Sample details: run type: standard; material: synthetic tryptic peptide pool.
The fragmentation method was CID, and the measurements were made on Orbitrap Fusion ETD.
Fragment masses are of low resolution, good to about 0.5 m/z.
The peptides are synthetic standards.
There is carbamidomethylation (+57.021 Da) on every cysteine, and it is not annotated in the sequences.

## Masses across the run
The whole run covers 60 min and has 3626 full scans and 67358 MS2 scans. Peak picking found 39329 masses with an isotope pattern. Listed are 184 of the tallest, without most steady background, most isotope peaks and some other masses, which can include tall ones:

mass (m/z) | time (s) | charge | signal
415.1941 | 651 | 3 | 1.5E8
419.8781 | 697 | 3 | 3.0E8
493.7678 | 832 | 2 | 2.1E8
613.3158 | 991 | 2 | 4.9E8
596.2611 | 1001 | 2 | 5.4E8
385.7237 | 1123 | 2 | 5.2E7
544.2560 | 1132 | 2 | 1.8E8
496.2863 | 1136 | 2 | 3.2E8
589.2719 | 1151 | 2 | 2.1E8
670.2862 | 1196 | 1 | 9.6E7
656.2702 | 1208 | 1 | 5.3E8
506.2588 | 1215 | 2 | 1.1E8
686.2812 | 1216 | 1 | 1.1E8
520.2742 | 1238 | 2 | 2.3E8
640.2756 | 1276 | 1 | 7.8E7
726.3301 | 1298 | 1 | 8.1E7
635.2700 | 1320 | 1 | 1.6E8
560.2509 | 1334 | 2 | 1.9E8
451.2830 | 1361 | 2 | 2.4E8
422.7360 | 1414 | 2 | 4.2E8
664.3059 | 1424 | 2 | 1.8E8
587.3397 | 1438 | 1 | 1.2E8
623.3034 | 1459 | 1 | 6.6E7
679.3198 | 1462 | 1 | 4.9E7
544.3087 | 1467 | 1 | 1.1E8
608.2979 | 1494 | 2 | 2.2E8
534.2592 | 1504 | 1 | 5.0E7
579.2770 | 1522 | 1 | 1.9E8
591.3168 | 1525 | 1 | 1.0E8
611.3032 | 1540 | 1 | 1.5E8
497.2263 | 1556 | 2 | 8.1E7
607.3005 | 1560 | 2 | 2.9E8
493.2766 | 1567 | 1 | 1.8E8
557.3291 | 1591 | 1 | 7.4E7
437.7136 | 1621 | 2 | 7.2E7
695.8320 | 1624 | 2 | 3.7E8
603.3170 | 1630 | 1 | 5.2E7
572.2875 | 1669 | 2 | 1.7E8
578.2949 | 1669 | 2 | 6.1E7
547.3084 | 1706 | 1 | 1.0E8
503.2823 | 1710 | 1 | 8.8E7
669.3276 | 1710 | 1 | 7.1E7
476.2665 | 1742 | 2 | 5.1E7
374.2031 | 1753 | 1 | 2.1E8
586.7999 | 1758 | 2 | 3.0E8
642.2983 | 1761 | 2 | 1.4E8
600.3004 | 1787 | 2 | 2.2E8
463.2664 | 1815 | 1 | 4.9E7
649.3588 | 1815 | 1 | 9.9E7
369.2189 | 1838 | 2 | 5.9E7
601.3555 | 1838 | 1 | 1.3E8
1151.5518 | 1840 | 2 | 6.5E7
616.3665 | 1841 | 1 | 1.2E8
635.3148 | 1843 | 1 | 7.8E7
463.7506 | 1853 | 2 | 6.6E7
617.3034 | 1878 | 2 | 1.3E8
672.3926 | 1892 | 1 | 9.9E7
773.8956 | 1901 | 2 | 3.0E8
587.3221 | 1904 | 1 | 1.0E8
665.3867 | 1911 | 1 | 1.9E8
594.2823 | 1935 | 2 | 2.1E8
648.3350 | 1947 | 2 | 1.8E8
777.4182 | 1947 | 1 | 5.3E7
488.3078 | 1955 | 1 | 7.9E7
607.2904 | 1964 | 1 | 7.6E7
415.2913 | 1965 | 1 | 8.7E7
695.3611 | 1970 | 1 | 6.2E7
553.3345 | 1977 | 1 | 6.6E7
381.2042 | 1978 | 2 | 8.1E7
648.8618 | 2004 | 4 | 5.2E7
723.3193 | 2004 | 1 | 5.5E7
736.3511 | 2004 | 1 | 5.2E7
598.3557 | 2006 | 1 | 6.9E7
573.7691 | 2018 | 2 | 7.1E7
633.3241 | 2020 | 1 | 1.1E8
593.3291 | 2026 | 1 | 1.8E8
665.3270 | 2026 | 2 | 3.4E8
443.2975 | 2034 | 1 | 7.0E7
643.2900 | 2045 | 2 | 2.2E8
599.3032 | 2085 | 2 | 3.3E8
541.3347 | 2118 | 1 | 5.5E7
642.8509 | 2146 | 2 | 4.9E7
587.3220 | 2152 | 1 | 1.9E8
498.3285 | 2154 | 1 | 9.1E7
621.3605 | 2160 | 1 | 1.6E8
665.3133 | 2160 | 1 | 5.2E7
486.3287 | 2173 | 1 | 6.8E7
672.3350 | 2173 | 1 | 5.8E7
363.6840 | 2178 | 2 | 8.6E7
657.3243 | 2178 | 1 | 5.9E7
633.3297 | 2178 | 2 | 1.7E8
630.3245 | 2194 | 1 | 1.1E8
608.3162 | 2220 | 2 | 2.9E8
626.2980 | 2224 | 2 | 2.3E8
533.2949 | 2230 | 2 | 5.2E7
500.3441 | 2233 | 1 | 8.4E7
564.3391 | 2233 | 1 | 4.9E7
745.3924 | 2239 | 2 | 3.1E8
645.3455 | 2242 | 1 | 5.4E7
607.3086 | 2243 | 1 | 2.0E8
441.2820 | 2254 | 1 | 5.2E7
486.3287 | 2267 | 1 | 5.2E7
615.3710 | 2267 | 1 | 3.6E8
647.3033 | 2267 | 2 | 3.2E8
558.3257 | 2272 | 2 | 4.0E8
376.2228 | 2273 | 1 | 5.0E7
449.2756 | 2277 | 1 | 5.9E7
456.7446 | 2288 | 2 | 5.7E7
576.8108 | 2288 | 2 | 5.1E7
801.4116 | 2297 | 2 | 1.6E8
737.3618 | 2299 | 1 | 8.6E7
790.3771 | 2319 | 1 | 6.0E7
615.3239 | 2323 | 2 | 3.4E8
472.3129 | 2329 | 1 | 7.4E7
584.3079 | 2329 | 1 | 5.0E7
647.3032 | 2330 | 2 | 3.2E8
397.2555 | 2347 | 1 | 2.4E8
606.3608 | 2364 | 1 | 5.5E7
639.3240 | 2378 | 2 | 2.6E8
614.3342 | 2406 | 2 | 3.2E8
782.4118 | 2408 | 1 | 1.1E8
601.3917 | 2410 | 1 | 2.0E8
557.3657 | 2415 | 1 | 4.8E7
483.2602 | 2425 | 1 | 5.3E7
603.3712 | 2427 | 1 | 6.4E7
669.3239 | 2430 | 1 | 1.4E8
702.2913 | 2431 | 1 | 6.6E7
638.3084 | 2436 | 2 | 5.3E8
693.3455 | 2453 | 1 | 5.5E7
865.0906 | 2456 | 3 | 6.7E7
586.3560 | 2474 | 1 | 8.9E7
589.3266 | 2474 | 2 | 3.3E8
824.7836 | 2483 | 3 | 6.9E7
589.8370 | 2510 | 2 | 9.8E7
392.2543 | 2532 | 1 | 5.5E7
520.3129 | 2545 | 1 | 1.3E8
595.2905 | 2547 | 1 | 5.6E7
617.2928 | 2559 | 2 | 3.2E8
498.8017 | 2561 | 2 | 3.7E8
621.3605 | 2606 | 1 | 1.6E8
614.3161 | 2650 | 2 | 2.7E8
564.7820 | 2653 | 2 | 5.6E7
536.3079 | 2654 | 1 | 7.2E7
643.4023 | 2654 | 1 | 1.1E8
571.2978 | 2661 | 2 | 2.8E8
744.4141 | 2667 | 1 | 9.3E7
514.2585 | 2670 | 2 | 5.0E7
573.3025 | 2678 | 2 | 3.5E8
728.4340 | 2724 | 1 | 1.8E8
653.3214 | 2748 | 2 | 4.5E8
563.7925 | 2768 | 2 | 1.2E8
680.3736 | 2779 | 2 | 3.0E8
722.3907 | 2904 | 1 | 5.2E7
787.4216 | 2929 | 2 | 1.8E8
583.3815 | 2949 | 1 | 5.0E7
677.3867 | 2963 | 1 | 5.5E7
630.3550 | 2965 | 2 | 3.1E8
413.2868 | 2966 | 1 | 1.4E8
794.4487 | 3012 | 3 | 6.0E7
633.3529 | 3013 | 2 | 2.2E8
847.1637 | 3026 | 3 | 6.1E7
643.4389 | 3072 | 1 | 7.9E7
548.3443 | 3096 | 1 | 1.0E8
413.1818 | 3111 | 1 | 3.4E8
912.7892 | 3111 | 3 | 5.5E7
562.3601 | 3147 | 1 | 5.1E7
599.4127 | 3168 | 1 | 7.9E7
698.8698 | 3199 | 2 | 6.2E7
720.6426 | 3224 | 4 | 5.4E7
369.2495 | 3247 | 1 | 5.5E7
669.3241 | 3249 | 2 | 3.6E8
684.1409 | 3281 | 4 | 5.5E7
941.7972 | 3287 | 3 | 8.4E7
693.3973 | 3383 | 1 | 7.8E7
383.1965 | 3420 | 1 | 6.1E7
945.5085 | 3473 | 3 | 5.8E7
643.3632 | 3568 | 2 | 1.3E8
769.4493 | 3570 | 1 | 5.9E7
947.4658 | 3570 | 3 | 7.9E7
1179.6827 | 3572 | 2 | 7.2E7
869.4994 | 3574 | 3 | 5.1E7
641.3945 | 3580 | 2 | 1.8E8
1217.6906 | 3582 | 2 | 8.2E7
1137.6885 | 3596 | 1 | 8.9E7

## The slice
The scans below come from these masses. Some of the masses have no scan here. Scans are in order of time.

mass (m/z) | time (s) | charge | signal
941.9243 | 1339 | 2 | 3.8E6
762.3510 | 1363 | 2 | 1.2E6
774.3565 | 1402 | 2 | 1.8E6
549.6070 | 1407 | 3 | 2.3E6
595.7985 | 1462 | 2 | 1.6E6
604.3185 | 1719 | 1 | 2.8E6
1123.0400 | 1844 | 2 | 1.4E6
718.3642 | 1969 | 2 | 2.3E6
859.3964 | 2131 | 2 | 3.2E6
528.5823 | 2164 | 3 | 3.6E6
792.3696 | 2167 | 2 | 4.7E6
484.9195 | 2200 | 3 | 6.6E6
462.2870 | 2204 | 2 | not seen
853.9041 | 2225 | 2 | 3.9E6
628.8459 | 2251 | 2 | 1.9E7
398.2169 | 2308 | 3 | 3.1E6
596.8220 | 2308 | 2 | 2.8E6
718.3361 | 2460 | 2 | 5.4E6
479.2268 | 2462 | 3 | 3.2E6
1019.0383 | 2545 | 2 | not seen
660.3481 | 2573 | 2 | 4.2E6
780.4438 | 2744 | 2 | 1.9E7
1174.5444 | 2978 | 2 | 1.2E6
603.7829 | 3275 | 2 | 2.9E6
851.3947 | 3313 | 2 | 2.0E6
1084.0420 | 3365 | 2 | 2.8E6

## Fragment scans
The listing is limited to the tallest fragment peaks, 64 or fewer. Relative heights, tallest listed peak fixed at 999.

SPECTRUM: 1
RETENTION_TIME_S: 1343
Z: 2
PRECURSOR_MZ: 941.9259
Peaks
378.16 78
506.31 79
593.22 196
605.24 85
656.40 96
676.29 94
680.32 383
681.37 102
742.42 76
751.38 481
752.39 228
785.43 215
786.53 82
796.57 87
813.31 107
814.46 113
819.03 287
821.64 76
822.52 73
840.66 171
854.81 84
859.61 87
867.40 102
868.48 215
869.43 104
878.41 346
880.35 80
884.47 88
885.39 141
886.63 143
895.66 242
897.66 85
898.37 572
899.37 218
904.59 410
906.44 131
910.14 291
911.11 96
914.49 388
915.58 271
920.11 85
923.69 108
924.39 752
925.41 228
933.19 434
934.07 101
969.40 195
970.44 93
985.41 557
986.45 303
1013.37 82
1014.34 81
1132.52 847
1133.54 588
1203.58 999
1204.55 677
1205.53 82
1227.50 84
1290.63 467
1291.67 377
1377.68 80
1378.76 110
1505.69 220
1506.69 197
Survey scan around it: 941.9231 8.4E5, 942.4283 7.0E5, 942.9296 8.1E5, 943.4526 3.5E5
Possible sequences: {"LQREEEEAFASSQSSQG": "99%"}
Ion assignments: 1203.58 [b10+]; 1132.52 [b9+]; 1204.55 [b10+ isotope]; 1133.54 [b9+ isotope]; 898.37 [y9+]; 985.41 [b8+]; 751.38 [y8+]; 1290.63 [b11+]; 933.19 [p-H2O++]; 904.59 [b16++]; 914.49 [b7+]; 680.32 [y7+]; 1291.67 [b11+ isotope]; 986.45 [b8+ isotope]; 915.58 [b7+ isotope]; 752.39 [y8+ isotope]; 1505.69 [b13+]; 899.37 [y9+ isotope]; 785.43 [b6+]; 1506.69 [b13+ isotope]; 593.22 [y6+]; 969.40 [y10+]; 885.39 [y16++]; 681.37 [y7+ isotope]; 656.40 [b5+]; 970.44 [y10+ isotope]; 1227.50 [y12+]; 786.53 [b6+ isotope]; 880.35 [y9-H2O+]; 1377.68 [b12+]; 506.31 [y5+]; 378.16 [y4+]; 821.64 [y15++]

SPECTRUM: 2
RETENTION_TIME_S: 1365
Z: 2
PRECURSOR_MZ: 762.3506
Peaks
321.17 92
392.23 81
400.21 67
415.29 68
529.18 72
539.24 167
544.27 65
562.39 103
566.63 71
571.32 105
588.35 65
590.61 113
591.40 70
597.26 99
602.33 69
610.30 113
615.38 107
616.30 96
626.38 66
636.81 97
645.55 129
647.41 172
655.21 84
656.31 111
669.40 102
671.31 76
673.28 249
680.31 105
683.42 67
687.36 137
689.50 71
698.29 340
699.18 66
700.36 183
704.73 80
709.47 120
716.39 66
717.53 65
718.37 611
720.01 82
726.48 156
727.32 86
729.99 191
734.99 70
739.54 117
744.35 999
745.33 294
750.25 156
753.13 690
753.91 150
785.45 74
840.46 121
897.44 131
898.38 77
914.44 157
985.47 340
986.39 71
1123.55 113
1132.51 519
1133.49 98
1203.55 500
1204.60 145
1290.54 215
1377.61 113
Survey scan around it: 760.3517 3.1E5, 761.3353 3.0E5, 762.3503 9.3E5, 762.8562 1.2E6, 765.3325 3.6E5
Compared with scan 1, the neutral mass is about 359.15 Da lighter. Recurring here: that scan's b5+, b6+, b7+, b8+, b9+, b10+, b11+ and b12+. Moved by the same mass: that scan's y7+ to 321.17 (y3+ here), y8+ to 392.23 (y4+ here), y9+ to 539.24 (y5+ here), y10+ to 610.30 (y6+ here).
Possible sequences: {"LQREEEEAFASSQ": "99%"}
Ion assignments: 753.13 [p-H2O++]; 1132.51 [b9+]; 1203.55 [b10+]; 985.47 [b8+]; 1290.54 [b11+]; 539.24 [y5+]; 914.44 [b7+]; 1204.60 [b10+ isotope]; 897.44 [b7-NH3+]; 1377.61 [b12+]; 610.30 [y6+]; 656.31 [b5+]; 1133.49 [b9+ isotope]; 321.17 [y3+]; 392.23 [y4+]; 898.38 [b7-NH3+ isotope]; 785.45 [b6+]; 986.39 [b8+ isotope]; 689.50 [b12++]; 602.33 [b10++]

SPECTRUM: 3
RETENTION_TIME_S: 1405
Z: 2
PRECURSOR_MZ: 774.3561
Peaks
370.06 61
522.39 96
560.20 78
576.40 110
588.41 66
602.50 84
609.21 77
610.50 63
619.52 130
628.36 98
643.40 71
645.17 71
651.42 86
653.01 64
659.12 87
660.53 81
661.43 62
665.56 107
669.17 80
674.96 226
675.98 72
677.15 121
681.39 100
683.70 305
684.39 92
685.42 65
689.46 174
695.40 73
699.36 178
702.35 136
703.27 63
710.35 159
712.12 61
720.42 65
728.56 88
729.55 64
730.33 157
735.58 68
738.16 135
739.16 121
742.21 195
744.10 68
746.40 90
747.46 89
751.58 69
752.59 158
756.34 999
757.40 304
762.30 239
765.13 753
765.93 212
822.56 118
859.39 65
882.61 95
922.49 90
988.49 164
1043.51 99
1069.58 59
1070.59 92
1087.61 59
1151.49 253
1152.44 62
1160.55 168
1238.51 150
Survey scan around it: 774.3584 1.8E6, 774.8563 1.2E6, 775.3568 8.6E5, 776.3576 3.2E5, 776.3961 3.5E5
Possible sequences: {"GTTGAPKM[Oxidation]VEYSQY": "99%"}
Ion assignments: 765.13 [p-H2O++]; 683.70 [b13++]; 1151.49 [b11+]; 689.46 [y5+]; 1160.55 [y9+]; 988.49 [b10+]; 1238.51 [b12+]; 576.40 [b11++]; 560.20 [y4+]; 695.40 [y12++]; 859.39 [b9+]; 1152.44 [b11+ isotope]; 370.06 [b5-H2O+]

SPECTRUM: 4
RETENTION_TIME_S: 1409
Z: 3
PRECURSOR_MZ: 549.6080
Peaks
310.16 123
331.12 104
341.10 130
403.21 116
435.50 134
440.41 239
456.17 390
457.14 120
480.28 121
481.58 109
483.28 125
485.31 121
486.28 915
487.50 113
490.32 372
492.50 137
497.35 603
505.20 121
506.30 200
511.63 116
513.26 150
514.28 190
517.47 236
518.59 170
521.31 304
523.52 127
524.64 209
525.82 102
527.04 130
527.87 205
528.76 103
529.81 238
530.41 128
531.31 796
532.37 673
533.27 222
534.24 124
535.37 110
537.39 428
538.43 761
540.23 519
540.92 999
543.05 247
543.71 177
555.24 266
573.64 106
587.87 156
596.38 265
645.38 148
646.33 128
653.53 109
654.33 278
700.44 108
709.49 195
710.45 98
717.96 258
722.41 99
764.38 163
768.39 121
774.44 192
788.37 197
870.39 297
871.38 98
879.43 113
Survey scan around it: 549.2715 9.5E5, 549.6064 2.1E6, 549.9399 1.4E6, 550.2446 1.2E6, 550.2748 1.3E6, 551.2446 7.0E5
Possible sequences: {"VLIHAGGCANVVDHQG": "99%"}
Ion assignments: 497.35 [b10++]; 456.17 [y4+]; 654.33 [y6+]; 555.24 [y5+]; 596.38 [b12++]; 717.96 [y14++]; 440.41 [b9++]; 774.44 [y15++]; 341.10 [y3+]; 768.39 [y7+]; 457.14 [y4+ isotope]; 879.43 [b9+]; 722.41 [b14++]

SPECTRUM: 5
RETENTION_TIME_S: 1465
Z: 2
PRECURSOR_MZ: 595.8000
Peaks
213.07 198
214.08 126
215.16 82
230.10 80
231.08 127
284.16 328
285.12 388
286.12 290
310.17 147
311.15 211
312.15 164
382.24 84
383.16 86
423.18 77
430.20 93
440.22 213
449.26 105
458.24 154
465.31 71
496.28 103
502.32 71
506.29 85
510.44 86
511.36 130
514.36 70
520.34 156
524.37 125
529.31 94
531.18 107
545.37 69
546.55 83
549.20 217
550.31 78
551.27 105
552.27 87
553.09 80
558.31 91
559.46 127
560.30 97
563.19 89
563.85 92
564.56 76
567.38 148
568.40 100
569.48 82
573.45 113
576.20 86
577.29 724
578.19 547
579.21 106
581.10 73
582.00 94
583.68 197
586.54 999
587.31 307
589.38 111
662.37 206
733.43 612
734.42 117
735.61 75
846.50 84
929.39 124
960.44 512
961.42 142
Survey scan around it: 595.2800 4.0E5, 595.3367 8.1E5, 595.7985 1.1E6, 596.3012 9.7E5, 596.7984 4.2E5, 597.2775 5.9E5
Possible sequences: {"TEGGIALDETGK": "99%"}
Ion assignments: 586.54 [p-H2O++]; 733.43 [y7+]; 960.44 [y10+]; 549.20 [y5+]; 440.22 [b5-H2O+]; 662.37 [y6+]; 213.07 [b2-H2O+]; 458.24 [b5+]; 961.42 [y10+ isotope]; 231.08 [b2+]; 734.42 [y7+ isotope]; 529.31 [b6+]; 430.20 [a5+]; 846.50 [y8+]; 550.31 [y5+ isotope]; 545.37 [y11++]

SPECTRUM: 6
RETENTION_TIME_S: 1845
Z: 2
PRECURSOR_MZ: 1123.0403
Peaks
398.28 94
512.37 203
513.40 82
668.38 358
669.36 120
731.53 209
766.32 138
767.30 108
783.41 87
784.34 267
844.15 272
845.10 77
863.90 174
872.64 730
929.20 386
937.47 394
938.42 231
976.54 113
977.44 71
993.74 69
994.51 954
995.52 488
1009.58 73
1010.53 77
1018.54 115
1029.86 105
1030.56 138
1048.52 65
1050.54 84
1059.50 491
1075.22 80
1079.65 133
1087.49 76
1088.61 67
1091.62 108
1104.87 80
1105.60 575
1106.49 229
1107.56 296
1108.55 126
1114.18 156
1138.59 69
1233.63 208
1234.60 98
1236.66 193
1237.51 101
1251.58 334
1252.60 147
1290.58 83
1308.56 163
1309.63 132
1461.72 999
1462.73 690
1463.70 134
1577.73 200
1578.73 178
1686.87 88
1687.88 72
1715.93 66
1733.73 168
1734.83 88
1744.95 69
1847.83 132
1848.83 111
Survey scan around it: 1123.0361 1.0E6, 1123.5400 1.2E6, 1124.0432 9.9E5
Possible sequences: {"GESDLGPQPQELGPGDGVGGPPGK": "99%"}
Ion assignments: 1461.72 [y16+]; 994.51 [y12+]; 872.64 [y19++]; 995.52 [y12+ isotope]; 937.47 [y11+]; 929.20 [y20++]; 668.38 [y8+]; 1251.58 [b12+]; 1107.56 [y13+]; 844.15 [y18++]; 784.34 [b8+]; 938.42 [y11+ isotope]; 731.53 [y16++]; 1233.63 [b12-H2O+]; 512.37 [y6+]; 1577.73 [b16+]; 1236.66 [y14+]; 1578.73 [b16+ isotope]; 1733.73 [b18+]; 1308.56 [b13+]; 1114.18 [p-H2O++]; 1252.60 [b12+ isotope]; 766.32 [b8-H2O+]; 1309.63 [b13+ isotope]; 1847.83 [b20+]; 1108.55 [y13+ isotope]; 669.36 [y8+ isotope]; 976.54 [y12-H2O+]; 1848.83 [b20+ isotope]; 1237.51 [y14+ isotope]; 398.28 [y4+]; 1734.83 [b18+ isotope]; 1686.87 [y18+]; 783.41 [y9+]; 1290.58 [b13-H2O+]; 513.40 [y6+ isotope]; 1009.58 [b10+]; 1687.88 [y18+ isotope]; 1138.59 [b11+]; 1715.93 [b18-H2O+]

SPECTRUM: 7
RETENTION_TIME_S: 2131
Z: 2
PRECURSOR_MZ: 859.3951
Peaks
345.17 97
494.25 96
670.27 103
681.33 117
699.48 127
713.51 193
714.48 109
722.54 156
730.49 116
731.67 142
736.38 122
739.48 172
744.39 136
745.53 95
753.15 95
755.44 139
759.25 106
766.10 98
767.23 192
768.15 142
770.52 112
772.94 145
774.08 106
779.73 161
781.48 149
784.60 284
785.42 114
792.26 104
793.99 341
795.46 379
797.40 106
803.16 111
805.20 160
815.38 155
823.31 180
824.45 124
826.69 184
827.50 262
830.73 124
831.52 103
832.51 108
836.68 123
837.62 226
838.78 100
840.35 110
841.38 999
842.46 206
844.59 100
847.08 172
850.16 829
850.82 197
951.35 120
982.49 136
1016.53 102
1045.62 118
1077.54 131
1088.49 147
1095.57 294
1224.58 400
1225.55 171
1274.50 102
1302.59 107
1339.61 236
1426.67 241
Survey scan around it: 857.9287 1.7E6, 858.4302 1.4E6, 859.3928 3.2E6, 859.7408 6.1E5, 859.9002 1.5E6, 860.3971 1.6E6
Possible sequences: {"VGVCTLHGGTLEDSCL": "99%"}
Ion assignments: 850.16 [p-H2O++]; 1224.58 [b12+]; 793.99 [b15++]; 1095.57 [b11+]; 1426.67 [b14+]; 1339.61 [b13+]; 767.23 [b7+]; 739.48 [a7+]; 1225.55 [b12+ isotope]; 781.48 [y14++]; 1088.49 [y10+]; 982.49 [b10+]; 1077.54 [b11-H2O+]; 736.38 [y6+]; 951.35 [y9+]; 1302.59 [y12+]; 494.25 [y4+]

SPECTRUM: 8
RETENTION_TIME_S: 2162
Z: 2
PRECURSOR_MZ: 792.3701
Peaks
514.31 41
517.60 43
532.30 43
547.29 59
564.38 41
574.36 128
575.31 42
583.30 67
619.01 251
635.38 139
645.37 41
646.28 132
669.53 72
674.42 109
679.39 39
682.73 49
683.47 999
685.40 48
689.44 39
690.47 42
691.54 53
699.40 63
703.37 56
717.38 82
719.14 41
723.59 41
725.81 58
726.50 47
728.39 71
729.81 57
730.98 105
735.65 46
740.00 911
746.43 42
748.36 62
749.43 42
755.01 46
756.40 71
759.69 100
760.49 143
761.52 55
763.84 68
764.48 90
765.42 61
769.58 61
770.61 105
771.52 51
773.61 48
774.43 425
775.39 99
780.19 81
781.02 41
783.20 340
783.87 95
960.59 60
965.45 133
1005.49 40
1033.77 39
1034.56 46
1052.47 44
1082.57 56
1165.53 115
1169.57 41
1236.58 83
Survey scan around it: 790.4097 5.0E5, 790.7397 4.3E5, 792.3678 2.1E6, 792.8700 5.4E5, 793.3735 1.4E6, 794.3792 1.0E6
Possible sequences: {"HPSHDYDISLAELS": "99%"}
Ion assignments: 683.47 [b12++]; 740.00 [b13++]; 783.20 [p-H2O++]; 619.01 [b11++]; 965.45 [b8+]; 574.36 [b5+]; 1165.53 [b10+]; 1236.58 [b11+]; 1052.47 [b9+]; 532.30 [y5+]; 575.31 [b5+ isotope]; 514.31 [y5-H2O+]

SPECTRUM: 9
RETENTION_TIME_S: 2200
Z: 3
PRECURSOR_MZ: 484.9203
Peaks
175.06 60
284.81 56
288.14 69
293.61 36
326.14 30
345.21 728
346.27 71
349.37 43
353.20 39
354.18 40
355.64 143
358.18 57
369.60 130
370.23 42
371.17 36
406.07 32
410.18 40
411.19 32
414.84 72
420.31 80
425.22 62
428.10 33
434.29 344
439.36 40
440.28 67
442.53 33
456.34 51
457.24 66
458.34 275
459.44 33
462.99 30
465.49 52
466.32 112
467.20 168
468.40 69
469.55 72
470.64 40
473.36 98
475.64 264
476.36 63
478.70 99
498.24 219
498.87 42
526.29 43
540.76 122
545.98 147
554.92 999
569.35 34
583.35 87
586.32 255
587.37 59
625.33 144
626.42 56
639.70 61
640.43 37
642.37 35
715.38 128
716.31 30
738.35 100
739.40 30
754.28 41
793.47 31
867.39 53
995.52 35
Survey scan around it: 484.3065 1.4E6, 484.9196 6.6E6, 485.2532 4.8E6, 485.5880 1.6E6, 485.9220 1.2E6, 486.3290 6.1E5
Possible sequences: {"GDHSEVLEQLGLR": "99%"}
Ion assignments: 554.92 [b10++]; 345.21 [y3+]; 434.29 [b8++]; 458.34 [y4+]; 586.32 [y5+]; 498.24 [b9++]; 545.98 [b10-H2O++]; 625.33 [b6+]; 369.60 [b7++]; 715.38 [y6+]; 738.35 [b7+]; 583.35 [b11++]; 414.84 [y7++]; 288.14 [y2+]; 440.28 [y4-H2O+]; 175.06 [y1+]; 587.37 [y5+ isotope]; 358.18 [y6++]; 626.42 [b6+ isotope]; 867.39 [b8+]; 526.29 [b5+]; 995.52 [b9+]; 569.35 [y5-NH3+]; 459.44 [y4+ isotope]; 716.31 [y6+ isotope]; 739.40 [b7+ isotope]

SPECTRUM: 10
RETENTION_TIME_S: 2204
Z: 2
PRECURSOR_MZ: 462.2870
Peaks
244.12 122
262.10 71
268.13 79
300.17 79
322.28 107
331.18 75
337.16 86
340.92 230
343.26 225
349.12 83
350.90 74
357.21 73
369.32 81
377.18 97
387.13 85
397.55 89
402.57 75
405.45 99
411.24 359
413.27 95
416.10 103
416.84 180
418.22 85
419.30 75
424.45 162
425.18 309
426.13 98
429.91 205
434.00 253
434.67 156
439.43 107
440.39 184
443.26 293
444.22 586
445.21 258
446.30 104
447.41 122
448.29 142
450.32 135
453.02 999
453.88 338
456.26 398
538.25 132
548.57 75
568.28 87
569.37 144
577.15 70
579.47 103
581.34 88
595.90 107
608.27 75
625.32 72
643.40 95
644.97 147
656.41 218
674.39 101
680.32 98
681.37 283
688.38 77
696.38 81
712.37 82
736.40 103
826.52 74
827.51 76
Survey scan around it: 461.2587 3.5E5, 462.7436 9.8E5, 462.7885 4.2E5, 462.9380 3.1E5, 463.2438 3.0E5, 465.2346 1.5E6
Possible sequences: {"PGLSILPAR": "99%"}
Ion assignments: 453.02 [p-H2O++]; 456.26 [y4+]; 343.26 [y3+]; 656.41 [y6+]; 569.37 [y5+]; 450.32 [b5-H2O+]; 581.34 [b6+]; 337.16 [b4-H2O+]; 268.13 [b3+]; 826.52 [y8+]

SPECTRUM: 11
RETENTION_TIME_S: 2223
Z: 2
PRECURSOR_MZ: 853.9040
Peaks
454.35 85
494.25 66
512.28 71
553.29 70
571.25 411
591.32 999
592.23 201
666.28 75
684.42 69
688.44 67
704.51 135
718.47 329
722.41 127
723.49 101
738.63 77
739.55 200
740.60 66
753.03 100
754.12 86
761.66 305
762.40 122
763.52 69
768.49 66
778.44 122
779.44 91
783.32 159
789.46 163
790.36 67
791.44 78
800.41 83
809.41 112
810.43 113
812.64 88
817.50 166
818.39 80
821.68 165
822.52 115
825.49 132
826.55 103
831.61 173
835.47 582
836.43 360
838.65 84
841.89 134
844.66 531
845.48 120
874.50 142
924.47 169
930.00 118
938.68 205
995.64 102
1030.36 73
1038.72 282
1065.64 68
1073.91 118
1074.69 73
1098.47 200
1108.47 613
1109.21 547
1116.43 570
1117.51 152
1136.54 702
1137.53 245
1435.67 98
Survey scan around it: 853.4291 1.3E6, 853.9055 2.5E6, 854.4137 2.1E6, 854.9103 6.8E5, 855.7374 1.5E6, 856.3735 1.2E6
Possible sequences: {"SPSPSDPDYGLPPLAGH": "99%"}
Ion assignments: 591.32 [y6+]; 1136.54 [y11+]; 1116.43 [b11+]; 844.66 [p-H2O++]; 571.25 [b6+]; 718.47 [y14++]; 761.66 [y15++ or y8+]; 1137.53 [y11+ isotope]; 592.23 [y6+ isotope]; 1098.47 [b11-H2O+]; 924.47 [y9+]; 783.32 [b8+]; 1117.51 [b11+ isotope]; 704.51 [y7+]; 810.43 [y16++]; 753.03 [y15-H2O++]; 1435.67 [y14+]; 553.29 [b6-H2O+]; 494.25 [y5+]

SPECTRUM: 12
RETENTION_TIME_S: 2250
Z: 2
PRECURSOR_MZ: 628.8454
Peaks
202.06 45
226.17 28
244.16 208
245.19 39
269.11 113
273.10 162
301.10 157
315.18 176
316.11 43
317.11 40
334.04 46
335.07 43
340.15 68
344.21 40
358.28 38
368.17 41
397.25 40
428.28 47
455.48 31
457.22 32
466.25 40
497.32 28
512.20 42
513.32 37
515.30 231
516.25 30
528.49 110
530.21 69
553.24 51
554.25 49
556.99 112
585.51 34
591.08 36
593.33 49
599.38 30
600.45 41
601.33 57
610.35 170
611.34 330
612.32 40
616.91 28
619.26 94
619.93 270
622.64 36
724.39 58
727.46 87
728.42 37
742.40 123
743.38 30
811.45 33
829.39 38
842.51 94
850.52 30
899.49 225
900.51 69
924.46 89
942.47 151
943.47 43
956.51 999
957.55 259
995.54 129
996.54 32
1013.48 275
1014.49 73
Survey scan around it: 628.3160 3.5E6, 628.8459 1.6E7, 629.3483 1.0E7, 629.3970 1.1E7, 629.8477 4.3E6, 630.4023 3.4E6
Possible sequences: {"SGGVGGDVLSLAPK": "99%"}
Ion assignments: 956.51 [y10+]; 611.34 [y6-NH3+ or b8-H2O+]; 1013.48 [b12+]; 619.93 [p-H2O++]; 957.55 [y10+ isotope]; 515.30 [y5+]; 899.49 [y9+]; 244.16 [y2+]; 315.18 [y3+]; 610.35 [y6-H2O+]; 273.10 [a4+]; 301.10 [b4+]; 942.47 [b11+]; 995.54 [b12-H2O+]; 742.40 [b9+]; 556.99 [y12++]; 528.49 [y11++]; 842.51 [y8+]; 924.46 [b11-H2O+]; 727.46 [y7+]; 1014.49 [b12+ isotope]; 900.51 [y9+ isotope]; 530.21 [b7+]; 340.15 [b5-H2O+]; 724.39 [b9-H2O+]; 428.28 [y4+]; 202.06 [b3+]; 943.47 [b11+ isotope]; 512.20 [b7-H2O+]; 397.25 [b6-H2O+]; 358.28 [b5+]; 829.39 [b10+]; 728.42 [y7+ isotope]; 811.45 [b10-H2O+]; 996.54 [b12-H2O+ isotope]; 516.25 [y5+ isotope]; 743.38 [b9+ isotope]; 497.32 [y5-H2O+]; 226.17 [y2-H2O+]

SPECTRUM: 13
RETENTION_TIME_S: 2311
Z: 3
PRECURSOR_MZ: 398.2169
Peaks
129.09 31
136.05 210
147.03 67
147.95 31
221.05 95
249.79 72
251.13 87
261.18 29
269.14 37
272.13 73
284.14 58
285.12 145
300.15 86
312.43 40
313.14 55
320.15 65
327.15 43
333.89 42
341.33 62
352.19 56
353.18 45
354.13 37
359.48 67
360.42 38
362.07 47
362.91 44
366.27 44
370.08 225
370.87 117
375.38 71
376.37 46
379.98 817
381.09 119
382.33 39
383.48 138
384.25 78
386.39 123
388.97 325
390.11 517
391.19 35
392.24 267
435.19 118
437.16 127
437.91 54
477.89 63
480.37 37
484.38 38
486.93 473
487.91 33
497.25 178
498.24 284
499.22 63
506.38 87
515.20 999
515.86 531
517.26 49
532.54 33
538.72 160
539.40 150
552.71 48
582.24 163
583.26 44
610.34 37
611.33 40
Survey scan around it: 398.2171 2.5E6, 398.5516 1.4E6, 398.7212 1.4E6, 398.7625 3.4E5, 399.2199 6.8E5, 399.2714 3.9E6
Possible sequences: {"YGVDFLTLHK": "99%"}
Ion assignments: 515.20 [y9++]; 379.98 [y6++]; 486.93 [y8++]; 498.24 [y4+]; 392.24 [p-H2O+++]; 136.05 [imm Y]; 582.24 [b5+]; 437.16 [y7++]; 435.19 [b4+]; 221.05 [b2+]; 506.38 [y9-H2O++]; 147.03 [y1+]; 320.15 [b3+]; 499.22 [y4+ isotope]; 284.14 [y2+]; 583.26 [b5+ isotope]; 611.33 [y5+]

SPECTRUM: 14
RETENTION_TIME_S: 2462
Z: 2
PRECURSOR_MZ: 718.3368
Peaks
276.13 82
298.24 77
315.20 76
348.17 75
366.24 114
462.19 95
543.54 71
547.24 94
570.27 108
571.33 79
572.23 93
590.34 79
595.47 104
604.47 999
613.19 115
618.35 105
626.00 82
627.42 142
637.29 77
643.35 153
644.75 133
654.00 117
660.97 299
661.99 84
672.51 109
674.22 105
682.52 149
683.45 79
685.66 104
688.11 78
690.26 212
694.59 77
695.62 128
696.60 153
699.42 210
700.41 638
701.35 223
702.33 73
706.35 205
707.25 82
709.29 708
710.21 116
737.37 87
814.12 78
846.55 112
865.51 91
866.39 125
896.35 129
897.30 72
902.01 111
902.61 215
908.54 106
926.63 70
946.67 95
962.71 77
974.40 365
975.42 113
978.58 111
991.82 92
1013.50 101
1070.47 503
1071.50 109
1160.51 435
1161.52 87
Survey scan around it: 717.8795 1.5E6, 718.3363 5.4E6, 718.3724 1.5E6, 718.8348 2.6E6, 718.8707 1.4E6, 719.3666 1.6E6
Possible sequences: {"DIHGFEFQWKE": "99%"}
Ion assignments: 604.47 [y9++]; 709.29 [p-H2O++]; 1070.47 [y8+]; 1160.51 [b9+]; 974.40 [b8+]; 660.97 [y10++]; 699.42 [b6+]; 866.39 [y6+]; 366.24 [b3+]; 975.42 [b8+ isotope]; 1071.50 [y8+ isotope]; 570.27 [b5+]; 1013.50 [y7+]; 462.19 [y3+]; 572.23 [y4-H2O+]; 1161.52 [b9+ isotope]; 737.37 [y5+]; 276.13 [y2+]; 590.34 [y4+]; 348.17 [b3-H2O+]

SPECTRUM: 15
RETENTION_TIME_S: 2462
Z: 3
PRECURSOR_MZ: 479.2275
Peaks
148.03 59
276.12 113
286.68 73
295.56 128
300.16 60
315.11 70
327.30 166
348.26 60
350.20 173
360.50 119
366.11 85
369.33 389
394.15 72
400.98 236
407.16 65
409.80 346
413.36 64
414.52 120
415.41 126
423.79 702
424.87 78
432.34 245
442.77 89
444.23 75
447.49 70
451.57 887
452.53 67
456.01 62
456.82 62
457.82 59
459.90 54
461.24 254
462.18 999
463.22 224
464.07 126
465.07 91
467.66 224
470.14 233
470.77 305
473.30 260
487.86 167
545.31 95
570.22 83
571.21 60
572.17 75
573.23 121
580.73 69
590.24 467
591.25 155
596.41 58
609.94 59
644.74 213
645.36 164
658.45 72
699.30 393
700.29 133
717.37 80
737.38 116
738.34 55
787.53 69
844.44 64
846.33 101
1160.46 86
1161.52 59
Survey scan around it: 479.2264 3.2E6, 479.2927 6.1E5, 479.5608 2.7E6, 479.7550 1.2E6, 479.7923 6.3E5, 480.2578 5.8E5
The same neutral mass as scan 14, in a different charge state and at about the same time. Shared peaks include that scan's b3+, b5+, b6+, b9+, y2+, y3+, y4+ and y5+.
Possible sequences: {"DIHGFEFQWKE": "99%"}
Ion assignments: 462.18 [y3+]; 423.79 [b7++]; 590.24 [y4+]; 699.30 [b6+]; 369.33 [y5++]; 473.30 [p-H2O+++]; 463.22 [y3+ isotope]; 644.74 [b10++]; 350.20 [b6++]; 487.86 [b8++]; 591.25 [y4+ isotope]; 700.29 [b6+ isotope]; 295.56 [y4++]; 573.23 [y4-NH3+]; 737.38 [y5+]; 276.12 [y2+]; 846.33 [b7+]; 1160.46 [b9+]; 366.11 [b3+]; 570.22 [b5+]; 444.23 [y3-H2O+]; 580.73 [b9++]; 348.26 [b3-H2O+]; 1161.52 [b9+ isotope]; 148.03 [y1+]; 738.34 [y5+ isotope]

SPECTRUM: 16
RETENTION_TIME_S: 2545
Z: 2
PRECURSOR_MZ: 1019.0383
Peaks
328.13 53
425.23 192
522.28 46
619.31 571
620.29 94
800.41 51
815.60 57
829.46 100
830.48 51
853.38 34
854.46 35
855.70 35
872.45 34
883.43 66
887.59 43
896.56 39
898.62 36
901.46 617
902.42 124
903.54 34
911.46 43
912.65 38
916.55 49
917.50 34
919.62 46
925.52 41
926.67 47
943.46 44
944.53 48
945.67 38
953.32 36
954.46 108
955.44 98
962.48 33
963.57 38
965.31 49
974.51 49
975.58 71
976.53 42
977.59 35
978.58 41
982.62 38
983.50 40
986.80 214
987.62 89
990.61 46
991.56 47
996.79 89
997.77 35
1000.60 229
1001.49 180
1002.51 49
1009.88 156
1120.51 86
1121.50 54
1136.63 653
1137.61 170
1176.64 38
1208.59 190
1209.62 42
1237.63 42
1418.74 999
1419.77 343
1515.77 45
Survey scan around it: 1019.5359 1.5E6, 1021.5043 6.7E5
Possible sequences: {"SLNERAETPPLPIPPPPPD": "99%"}
Ion assignments: 1418.74 [b13+]; 1136.63 [y11+]; 901.46 [b8+]; 619.31 [y6+]; 1419.77 [b13+ isotope]; 425.23 [y4+]; 1208.59 [b11+]; 1137.61 [y11+ isotope]; 1009.88 [p-H2O++]; 902.42 [b8+ isotope]; 829.46 [y8+]; 620.29 [y6+ isotope]; 975.58 [y18++]; 883.43 [b8-H2O+]; 328.13 [y3+]; 800.41 [b7+]; 830.48 [y8+ isotope]; 522.28 [y5+]; 1515.77 [b14+]; 1209.62 [b11+ isotope]; 1237.63 [y12+]

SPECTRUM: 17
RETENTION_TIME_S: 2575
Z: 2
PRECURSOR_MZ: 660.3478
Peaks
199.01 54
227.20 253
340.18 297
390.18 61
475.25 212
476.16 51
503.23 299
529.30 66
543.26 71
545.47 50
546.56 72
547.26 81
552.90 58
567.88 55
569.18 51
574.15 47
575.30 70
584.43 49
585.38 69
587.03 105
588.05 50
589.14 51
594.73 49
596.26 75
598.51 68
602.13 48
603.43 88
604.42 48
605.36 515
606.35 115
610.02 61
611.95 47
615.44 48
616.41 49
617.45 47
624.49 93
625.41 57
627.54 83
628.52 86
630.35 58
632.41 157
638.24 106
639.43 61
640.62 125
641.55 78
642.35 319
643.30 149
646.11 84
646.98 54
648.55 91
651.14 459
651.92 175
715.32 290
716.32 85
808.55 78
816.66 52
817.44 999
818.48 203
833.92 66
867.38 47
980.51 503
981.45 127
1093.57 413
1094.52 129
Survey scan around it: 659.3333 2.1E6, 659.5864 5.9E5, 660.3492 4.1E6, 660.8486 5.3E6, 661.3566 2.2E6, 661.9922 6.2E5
Possible sequences: {"PEIYPDPLTFK": "99%"}
Ion assignments: 817.44 [y7+]; 605.36 [y5+]; 980.51 [y8+]; 651.14 [p-H2O++]; 1093.57 [y9+]; 503.23 [b4+]; 340.18 [b3+]; 715.32 [b6+]; 227.20 [b2+]; 475.25 [a4+]; 818.48 [y7+ isotope]; 1094.52 [y9+ isotope]; 981.45 [y8+ isotope]; 606.35 [y5+ isotope]; 716.32 [b6+ isotope]; 547.26 [y9++]; 199.01 [a2+]; 611.95 [y10++]

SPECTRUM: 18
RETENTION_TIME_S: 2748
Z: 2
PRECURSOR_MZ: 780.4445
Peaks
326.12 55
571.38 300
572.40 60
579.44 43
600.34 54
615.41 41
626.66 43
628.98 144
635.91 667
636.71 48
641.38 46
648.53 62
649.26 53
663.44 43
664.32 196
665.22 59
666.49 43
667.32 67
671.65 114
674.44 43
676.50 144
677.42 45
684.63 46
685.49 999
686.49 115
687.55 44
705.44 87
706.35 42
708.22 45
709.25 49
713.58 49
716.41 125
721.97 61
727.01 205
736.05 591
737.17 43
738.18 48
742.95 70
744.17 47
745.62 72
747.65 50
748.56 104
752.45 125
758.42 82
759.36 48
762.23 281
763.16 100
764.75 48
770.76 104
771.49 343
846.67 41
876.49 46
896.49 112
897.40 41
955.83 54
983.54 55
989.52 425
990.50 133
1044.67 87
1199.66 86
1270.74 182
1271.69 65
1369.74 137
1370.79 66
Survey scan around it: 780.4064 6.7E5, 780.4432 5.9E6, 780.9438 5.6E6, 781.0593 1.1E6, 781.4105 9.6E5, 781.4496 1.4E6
Possible sequences: {"VLNHLSPDLPLAVTA": "99%"}
Ion assignments: 685.49 [b13++]; 635.91 [b12++]; 736.05 [b14++]; 989.52 [b9+]; 771.49 [p-H2O++]; 571.38 [y6+]; 727.01 [b14-H2O++]; 664.32 [b6+]; 1270.74 [b12+]; 676.50 [b13-H2O++]; 1369.74 [b13+]; 990.50 [b9+ isotope]; 896.49 [y9+]; 1199.66 [b11+]; 1370.79 [b13+ isotope]; 1271.69 [b12+ isotope]; 572.40 [y6+ isotope]; 665.22 [b6+ isotope]; 983.54 [y10+]; 876.49 [b8+]; 674.44 [y13++]; 666.49 [y7-H2O+]; 897.40 [y9+ isotope]

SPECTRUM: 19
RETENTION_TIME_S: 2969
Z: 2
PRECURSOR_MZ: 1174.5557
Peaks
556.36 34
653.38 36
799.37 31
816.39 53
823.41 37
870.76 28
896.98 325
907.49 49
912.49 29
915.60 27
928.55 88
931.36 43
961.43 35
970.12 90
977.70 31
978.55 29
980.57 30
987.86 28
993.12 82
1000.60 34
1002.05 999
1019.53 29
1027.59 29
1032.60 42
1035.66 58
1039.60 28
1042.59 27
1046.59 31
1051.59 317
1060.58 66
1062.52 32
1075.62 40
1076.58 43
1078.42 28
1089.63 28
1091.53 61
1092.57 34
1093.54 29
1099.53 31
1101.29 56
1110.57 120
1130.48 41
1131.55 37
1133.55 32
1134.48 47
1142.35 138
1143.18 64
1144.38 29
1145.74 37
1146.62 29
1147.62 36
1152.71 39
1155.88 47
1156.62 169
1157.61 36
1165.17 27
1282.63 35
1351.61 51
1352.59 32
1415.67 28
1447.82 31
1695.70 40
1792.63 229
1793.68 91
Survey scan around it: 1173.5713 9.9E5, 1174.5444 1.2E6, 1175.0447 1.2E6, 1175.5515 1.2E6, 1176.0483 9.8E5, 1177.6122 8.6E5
Possible sequences: {"VFVPLPGSTVM[Oxidation]LCDYKFDDE": "90%"}
Ion assignments: 1002.05 [y17++]; 896.98 [y15++]; 1051.59 [y18++]; 1792.63 [y15+]; 1793.68 [y15+ isotope]; 993.12 [y17-H2O++]; 1091.53 [y8+]; 816.39 [y6+]; 1351.61 [y10+]; 931.36 [y7+]; 556.36 [b5+]; 1092.57 [y8+ isotope]; 1352.59 [y10+ isotope]; 799.37 [y6-NH3+]

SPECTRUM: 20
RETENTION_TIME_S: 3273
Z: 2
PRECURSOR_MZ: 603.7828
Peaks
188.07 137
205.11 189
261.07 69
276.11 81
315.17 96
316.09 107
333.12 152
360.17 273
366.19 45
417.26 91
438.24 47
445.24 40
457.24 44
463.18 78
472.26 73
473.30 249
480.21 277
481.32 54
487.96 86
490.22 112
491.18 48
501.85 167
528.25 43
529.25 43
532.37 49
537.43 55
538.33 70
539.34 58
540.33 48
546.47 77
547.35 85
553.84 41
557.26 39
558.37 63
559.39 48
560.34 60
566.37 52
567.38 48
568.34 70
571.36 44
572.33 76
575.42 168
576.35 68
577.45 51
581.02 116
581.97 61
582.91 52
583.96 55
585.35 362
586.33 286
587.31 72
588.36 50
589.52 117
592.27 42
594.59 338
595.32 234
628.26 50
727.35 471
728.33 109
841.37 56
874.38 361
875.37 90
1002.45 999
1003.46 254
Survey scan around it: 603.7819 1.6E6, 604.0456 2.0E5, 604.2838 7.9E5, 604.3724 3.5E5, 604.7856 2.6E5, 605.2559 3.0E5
Possible sequences: {"DIHDFVFQW": "99%"}
Ion assignments: 1002.45 [b8+]; 727.35 [b6+]; 874.38 [b7+]; 594.59 [p-H2O++]; 480.21 [y3+]; 1003.46 [b8+ isotope]; 205.11 [y1+]; 501.85 [b8++]; 333.12 [y2+]; 188.07 [y1-NH3+]; 490.22 [y7++]; 728.33 [b6+ isotope]; 316.09 [y2-NH3+]; 315.17 [y2-H2O+]; 875.37 [b7+ isotope]; 841.37 [y6+]; 628.26 [b5+]; 366.19 [b3+]

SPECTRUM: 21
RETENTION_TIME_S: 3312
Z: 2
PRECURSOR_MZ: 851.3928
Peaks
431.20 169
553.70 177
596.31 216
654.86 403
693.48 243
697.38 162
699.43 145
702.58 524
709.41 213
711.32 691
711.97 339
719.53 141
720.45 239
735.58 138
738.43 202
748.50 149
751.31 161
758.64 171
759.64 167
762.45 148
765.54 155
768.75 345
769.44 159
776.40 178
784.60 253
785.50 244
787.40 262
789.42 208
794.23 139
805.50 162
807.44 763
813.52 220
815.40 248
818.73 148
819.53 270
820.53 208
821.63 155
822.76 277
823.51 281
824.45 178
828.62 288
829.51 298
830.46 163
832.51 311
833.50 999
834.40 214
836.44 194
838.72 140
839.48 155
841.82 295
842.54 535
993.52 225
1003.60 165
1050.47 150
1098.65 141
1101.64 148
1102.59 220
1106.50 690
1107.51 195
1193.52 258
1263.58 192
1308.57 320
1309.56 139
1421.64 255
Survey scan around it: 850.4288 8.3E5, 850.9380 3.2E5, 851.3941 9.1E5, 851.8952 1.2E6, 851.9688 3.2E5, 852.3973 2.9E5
Possible sequences: {"HISTPYM[Oxidation]FLSDIDF": "99%"}
Ion assignments: 711.32 [b12++]; 1106.50 [b9+]; 842.54 [p-H2O++]; 654.86 [b11++]; 768.75 [b13++]; 1308.57 [b11+]; 1193.52 [b10+]; 1421.64 [b12+]; 993.52 [b8+]; 596.31 [y5+]; 709.41 [y6+]; 1107.51 [b9+ isotope]; 1263.58 [y10+]; 1003.60 [y8+]; 699.43 [b6+]; 1309.56 [b11+ isotope]

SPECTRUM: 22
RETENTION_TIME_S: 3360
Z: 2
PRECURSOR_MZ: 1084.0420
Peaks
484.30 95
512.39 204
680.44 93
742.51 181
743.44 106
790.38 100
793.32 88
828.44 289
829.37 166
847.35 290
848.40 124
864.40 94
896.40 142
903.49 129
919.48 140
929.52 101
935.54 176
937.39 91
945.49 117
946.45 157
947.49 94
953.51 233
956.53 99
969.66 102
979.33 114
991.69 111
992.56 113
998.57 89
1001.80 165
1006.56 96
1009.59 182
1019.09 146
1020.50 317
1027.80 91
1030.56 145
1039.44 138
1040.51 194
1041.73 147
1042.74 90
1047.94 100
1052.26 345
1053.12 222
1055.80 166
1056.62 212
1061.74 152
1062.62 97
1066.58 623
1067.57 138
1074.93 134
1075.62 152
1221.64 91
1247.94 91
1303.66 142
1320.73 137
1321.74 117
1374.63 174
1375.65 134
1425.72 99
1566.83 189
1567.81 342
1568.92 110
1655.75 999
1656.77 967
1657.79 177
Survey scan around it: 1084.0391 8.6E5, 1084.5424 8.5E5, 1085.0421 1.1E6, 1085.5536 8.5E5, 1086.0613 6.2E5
Possible sequences: {"LVDAIPALADELVM[Oxidation]EHGNLM": "90%", "LVDAIPALADELVMEHGNLM[Oxidation]": "5%"}
Ion assignments for the first candidate: 1655.75 [y15+]; 1656.77 [y15+ isotope]; 847.35 [y7+]; 828.44 [y15++]; 512.39 [b5+]; 1374.63 [y12+]; 946.45 [y8+]; 1303.66 [y11+]; 1320.73 [b13+]; 1375.65 [y12+ isotope]; 1074.93 [p-H2O++]; 848.40 [y7+ isotope]; 1321.74 [b13+ isotope]; 484.30 [a5+]; 864.40 [b9+]; 947.49 [y8+ isotope]; 680.44 [b7+]; 1027.80 [y19++]; 1221.64 [b12+]

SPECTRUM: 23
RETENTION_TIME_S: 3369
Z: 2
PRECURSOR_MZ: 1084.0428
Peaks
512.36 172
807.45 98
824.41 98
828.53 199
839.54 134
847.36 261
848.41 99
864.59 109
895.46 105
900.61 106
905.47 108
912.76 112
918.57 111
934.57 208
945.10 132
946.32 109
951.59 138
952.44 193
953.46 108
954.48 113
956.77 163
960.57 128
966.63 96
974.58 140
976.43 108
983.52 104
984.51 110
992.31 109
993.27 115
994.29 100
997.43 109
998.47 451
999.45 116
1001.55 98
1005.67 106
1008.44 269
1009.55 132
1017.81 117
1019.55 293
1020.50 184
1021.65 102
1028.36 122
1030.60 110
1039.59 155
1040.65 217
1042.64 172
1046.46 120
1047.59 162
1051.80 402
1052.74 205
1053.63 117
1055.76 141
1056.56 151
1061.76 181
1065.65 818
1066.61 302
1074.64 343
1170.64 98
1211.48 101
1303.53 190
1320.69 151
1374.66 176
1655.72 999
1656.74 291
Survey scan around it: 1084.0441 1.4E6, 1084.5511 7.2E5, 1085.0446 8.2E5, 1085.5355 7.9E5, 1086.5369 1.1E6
Same precursor as scan 22 and at about the same time. Recurring here: that scan's b5+, b9+, b13+, y7+, y11+, y12+, y15+ and y15++.
Possible sequences: {"LVDAIPALADELVM[Oxidation]EHGNLM": "80%", "LVDAIPALADELVMEHGNLM[Oxidation]": "10%"}
Ion assignments for the first candidate: 1655.72 [y15+]; 1074.64 [p-H2O++]; 1656.74 [y15+ isotope]; 847.36 [y7+]; 828.53 [y15++]; 1303.53 [y11+]; 1374.66 [y12+]; 512.36 [b5+]; 1320.69 [b13+]; 951.59 [a10+]; 864.59 [b9+]; 848.41 [y7+ isotope]

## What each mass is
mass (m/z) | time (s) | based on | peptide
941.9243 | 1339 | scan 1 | LQREEEEAFASSQSSQG
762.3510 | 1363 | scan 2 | LQREEEEAFASSQ
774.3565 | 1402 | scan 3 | GTTGAPKM[Oxidation]VEYSQY
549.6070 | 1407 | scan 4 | VLIHAGGCANVVDHQG
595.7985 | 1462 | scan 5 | TEGGIALDETGK
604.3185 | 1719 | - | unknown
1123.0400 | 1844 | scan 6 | GESDLGPQPQELGPGDGVGGPPGK
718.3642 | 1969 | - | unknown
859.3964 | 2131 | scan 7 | VGVCTLHGGTLEDSCL
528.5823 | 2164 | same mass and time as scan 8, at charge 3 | HPSHDYDISLAELS
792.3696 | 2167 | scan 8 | HPSHDYDISLAELS
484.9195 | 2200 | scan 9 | GDHSEVLEQLGLR
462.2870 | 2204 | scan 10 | PGLSILPAR
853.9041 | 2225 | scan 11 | SPSPSDPDYGLPPLAGH
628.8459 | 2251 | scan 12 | SGGVGGDVLSLAPK
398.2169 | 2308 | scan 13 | YGVDFLTLHK
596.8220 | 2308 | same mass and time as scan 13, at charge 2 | YGVDFLTLHK
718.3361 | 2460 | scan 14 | DIHGFEFQWKE
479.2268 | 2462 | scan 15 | DIHGFEFQWKE
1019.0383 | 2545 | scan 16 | SLNERAETPPLPIPPPPPD
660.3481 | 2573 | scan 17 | PEIYPDPLTFK
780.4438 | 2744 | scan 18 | VLNHLSPDLPLAVTA
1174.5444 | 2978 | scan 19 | VFVPLPGSTVM[Oxidation]LCDYKFDDE
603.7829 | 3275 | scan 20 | DIHDFVFQW
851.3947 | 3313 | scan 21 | HISTPYM[Oxidation]FLSDIDF
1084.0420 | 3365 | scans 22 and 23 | LVDAIPALADELVM[Oxidation]EHGNLM (site uncertain)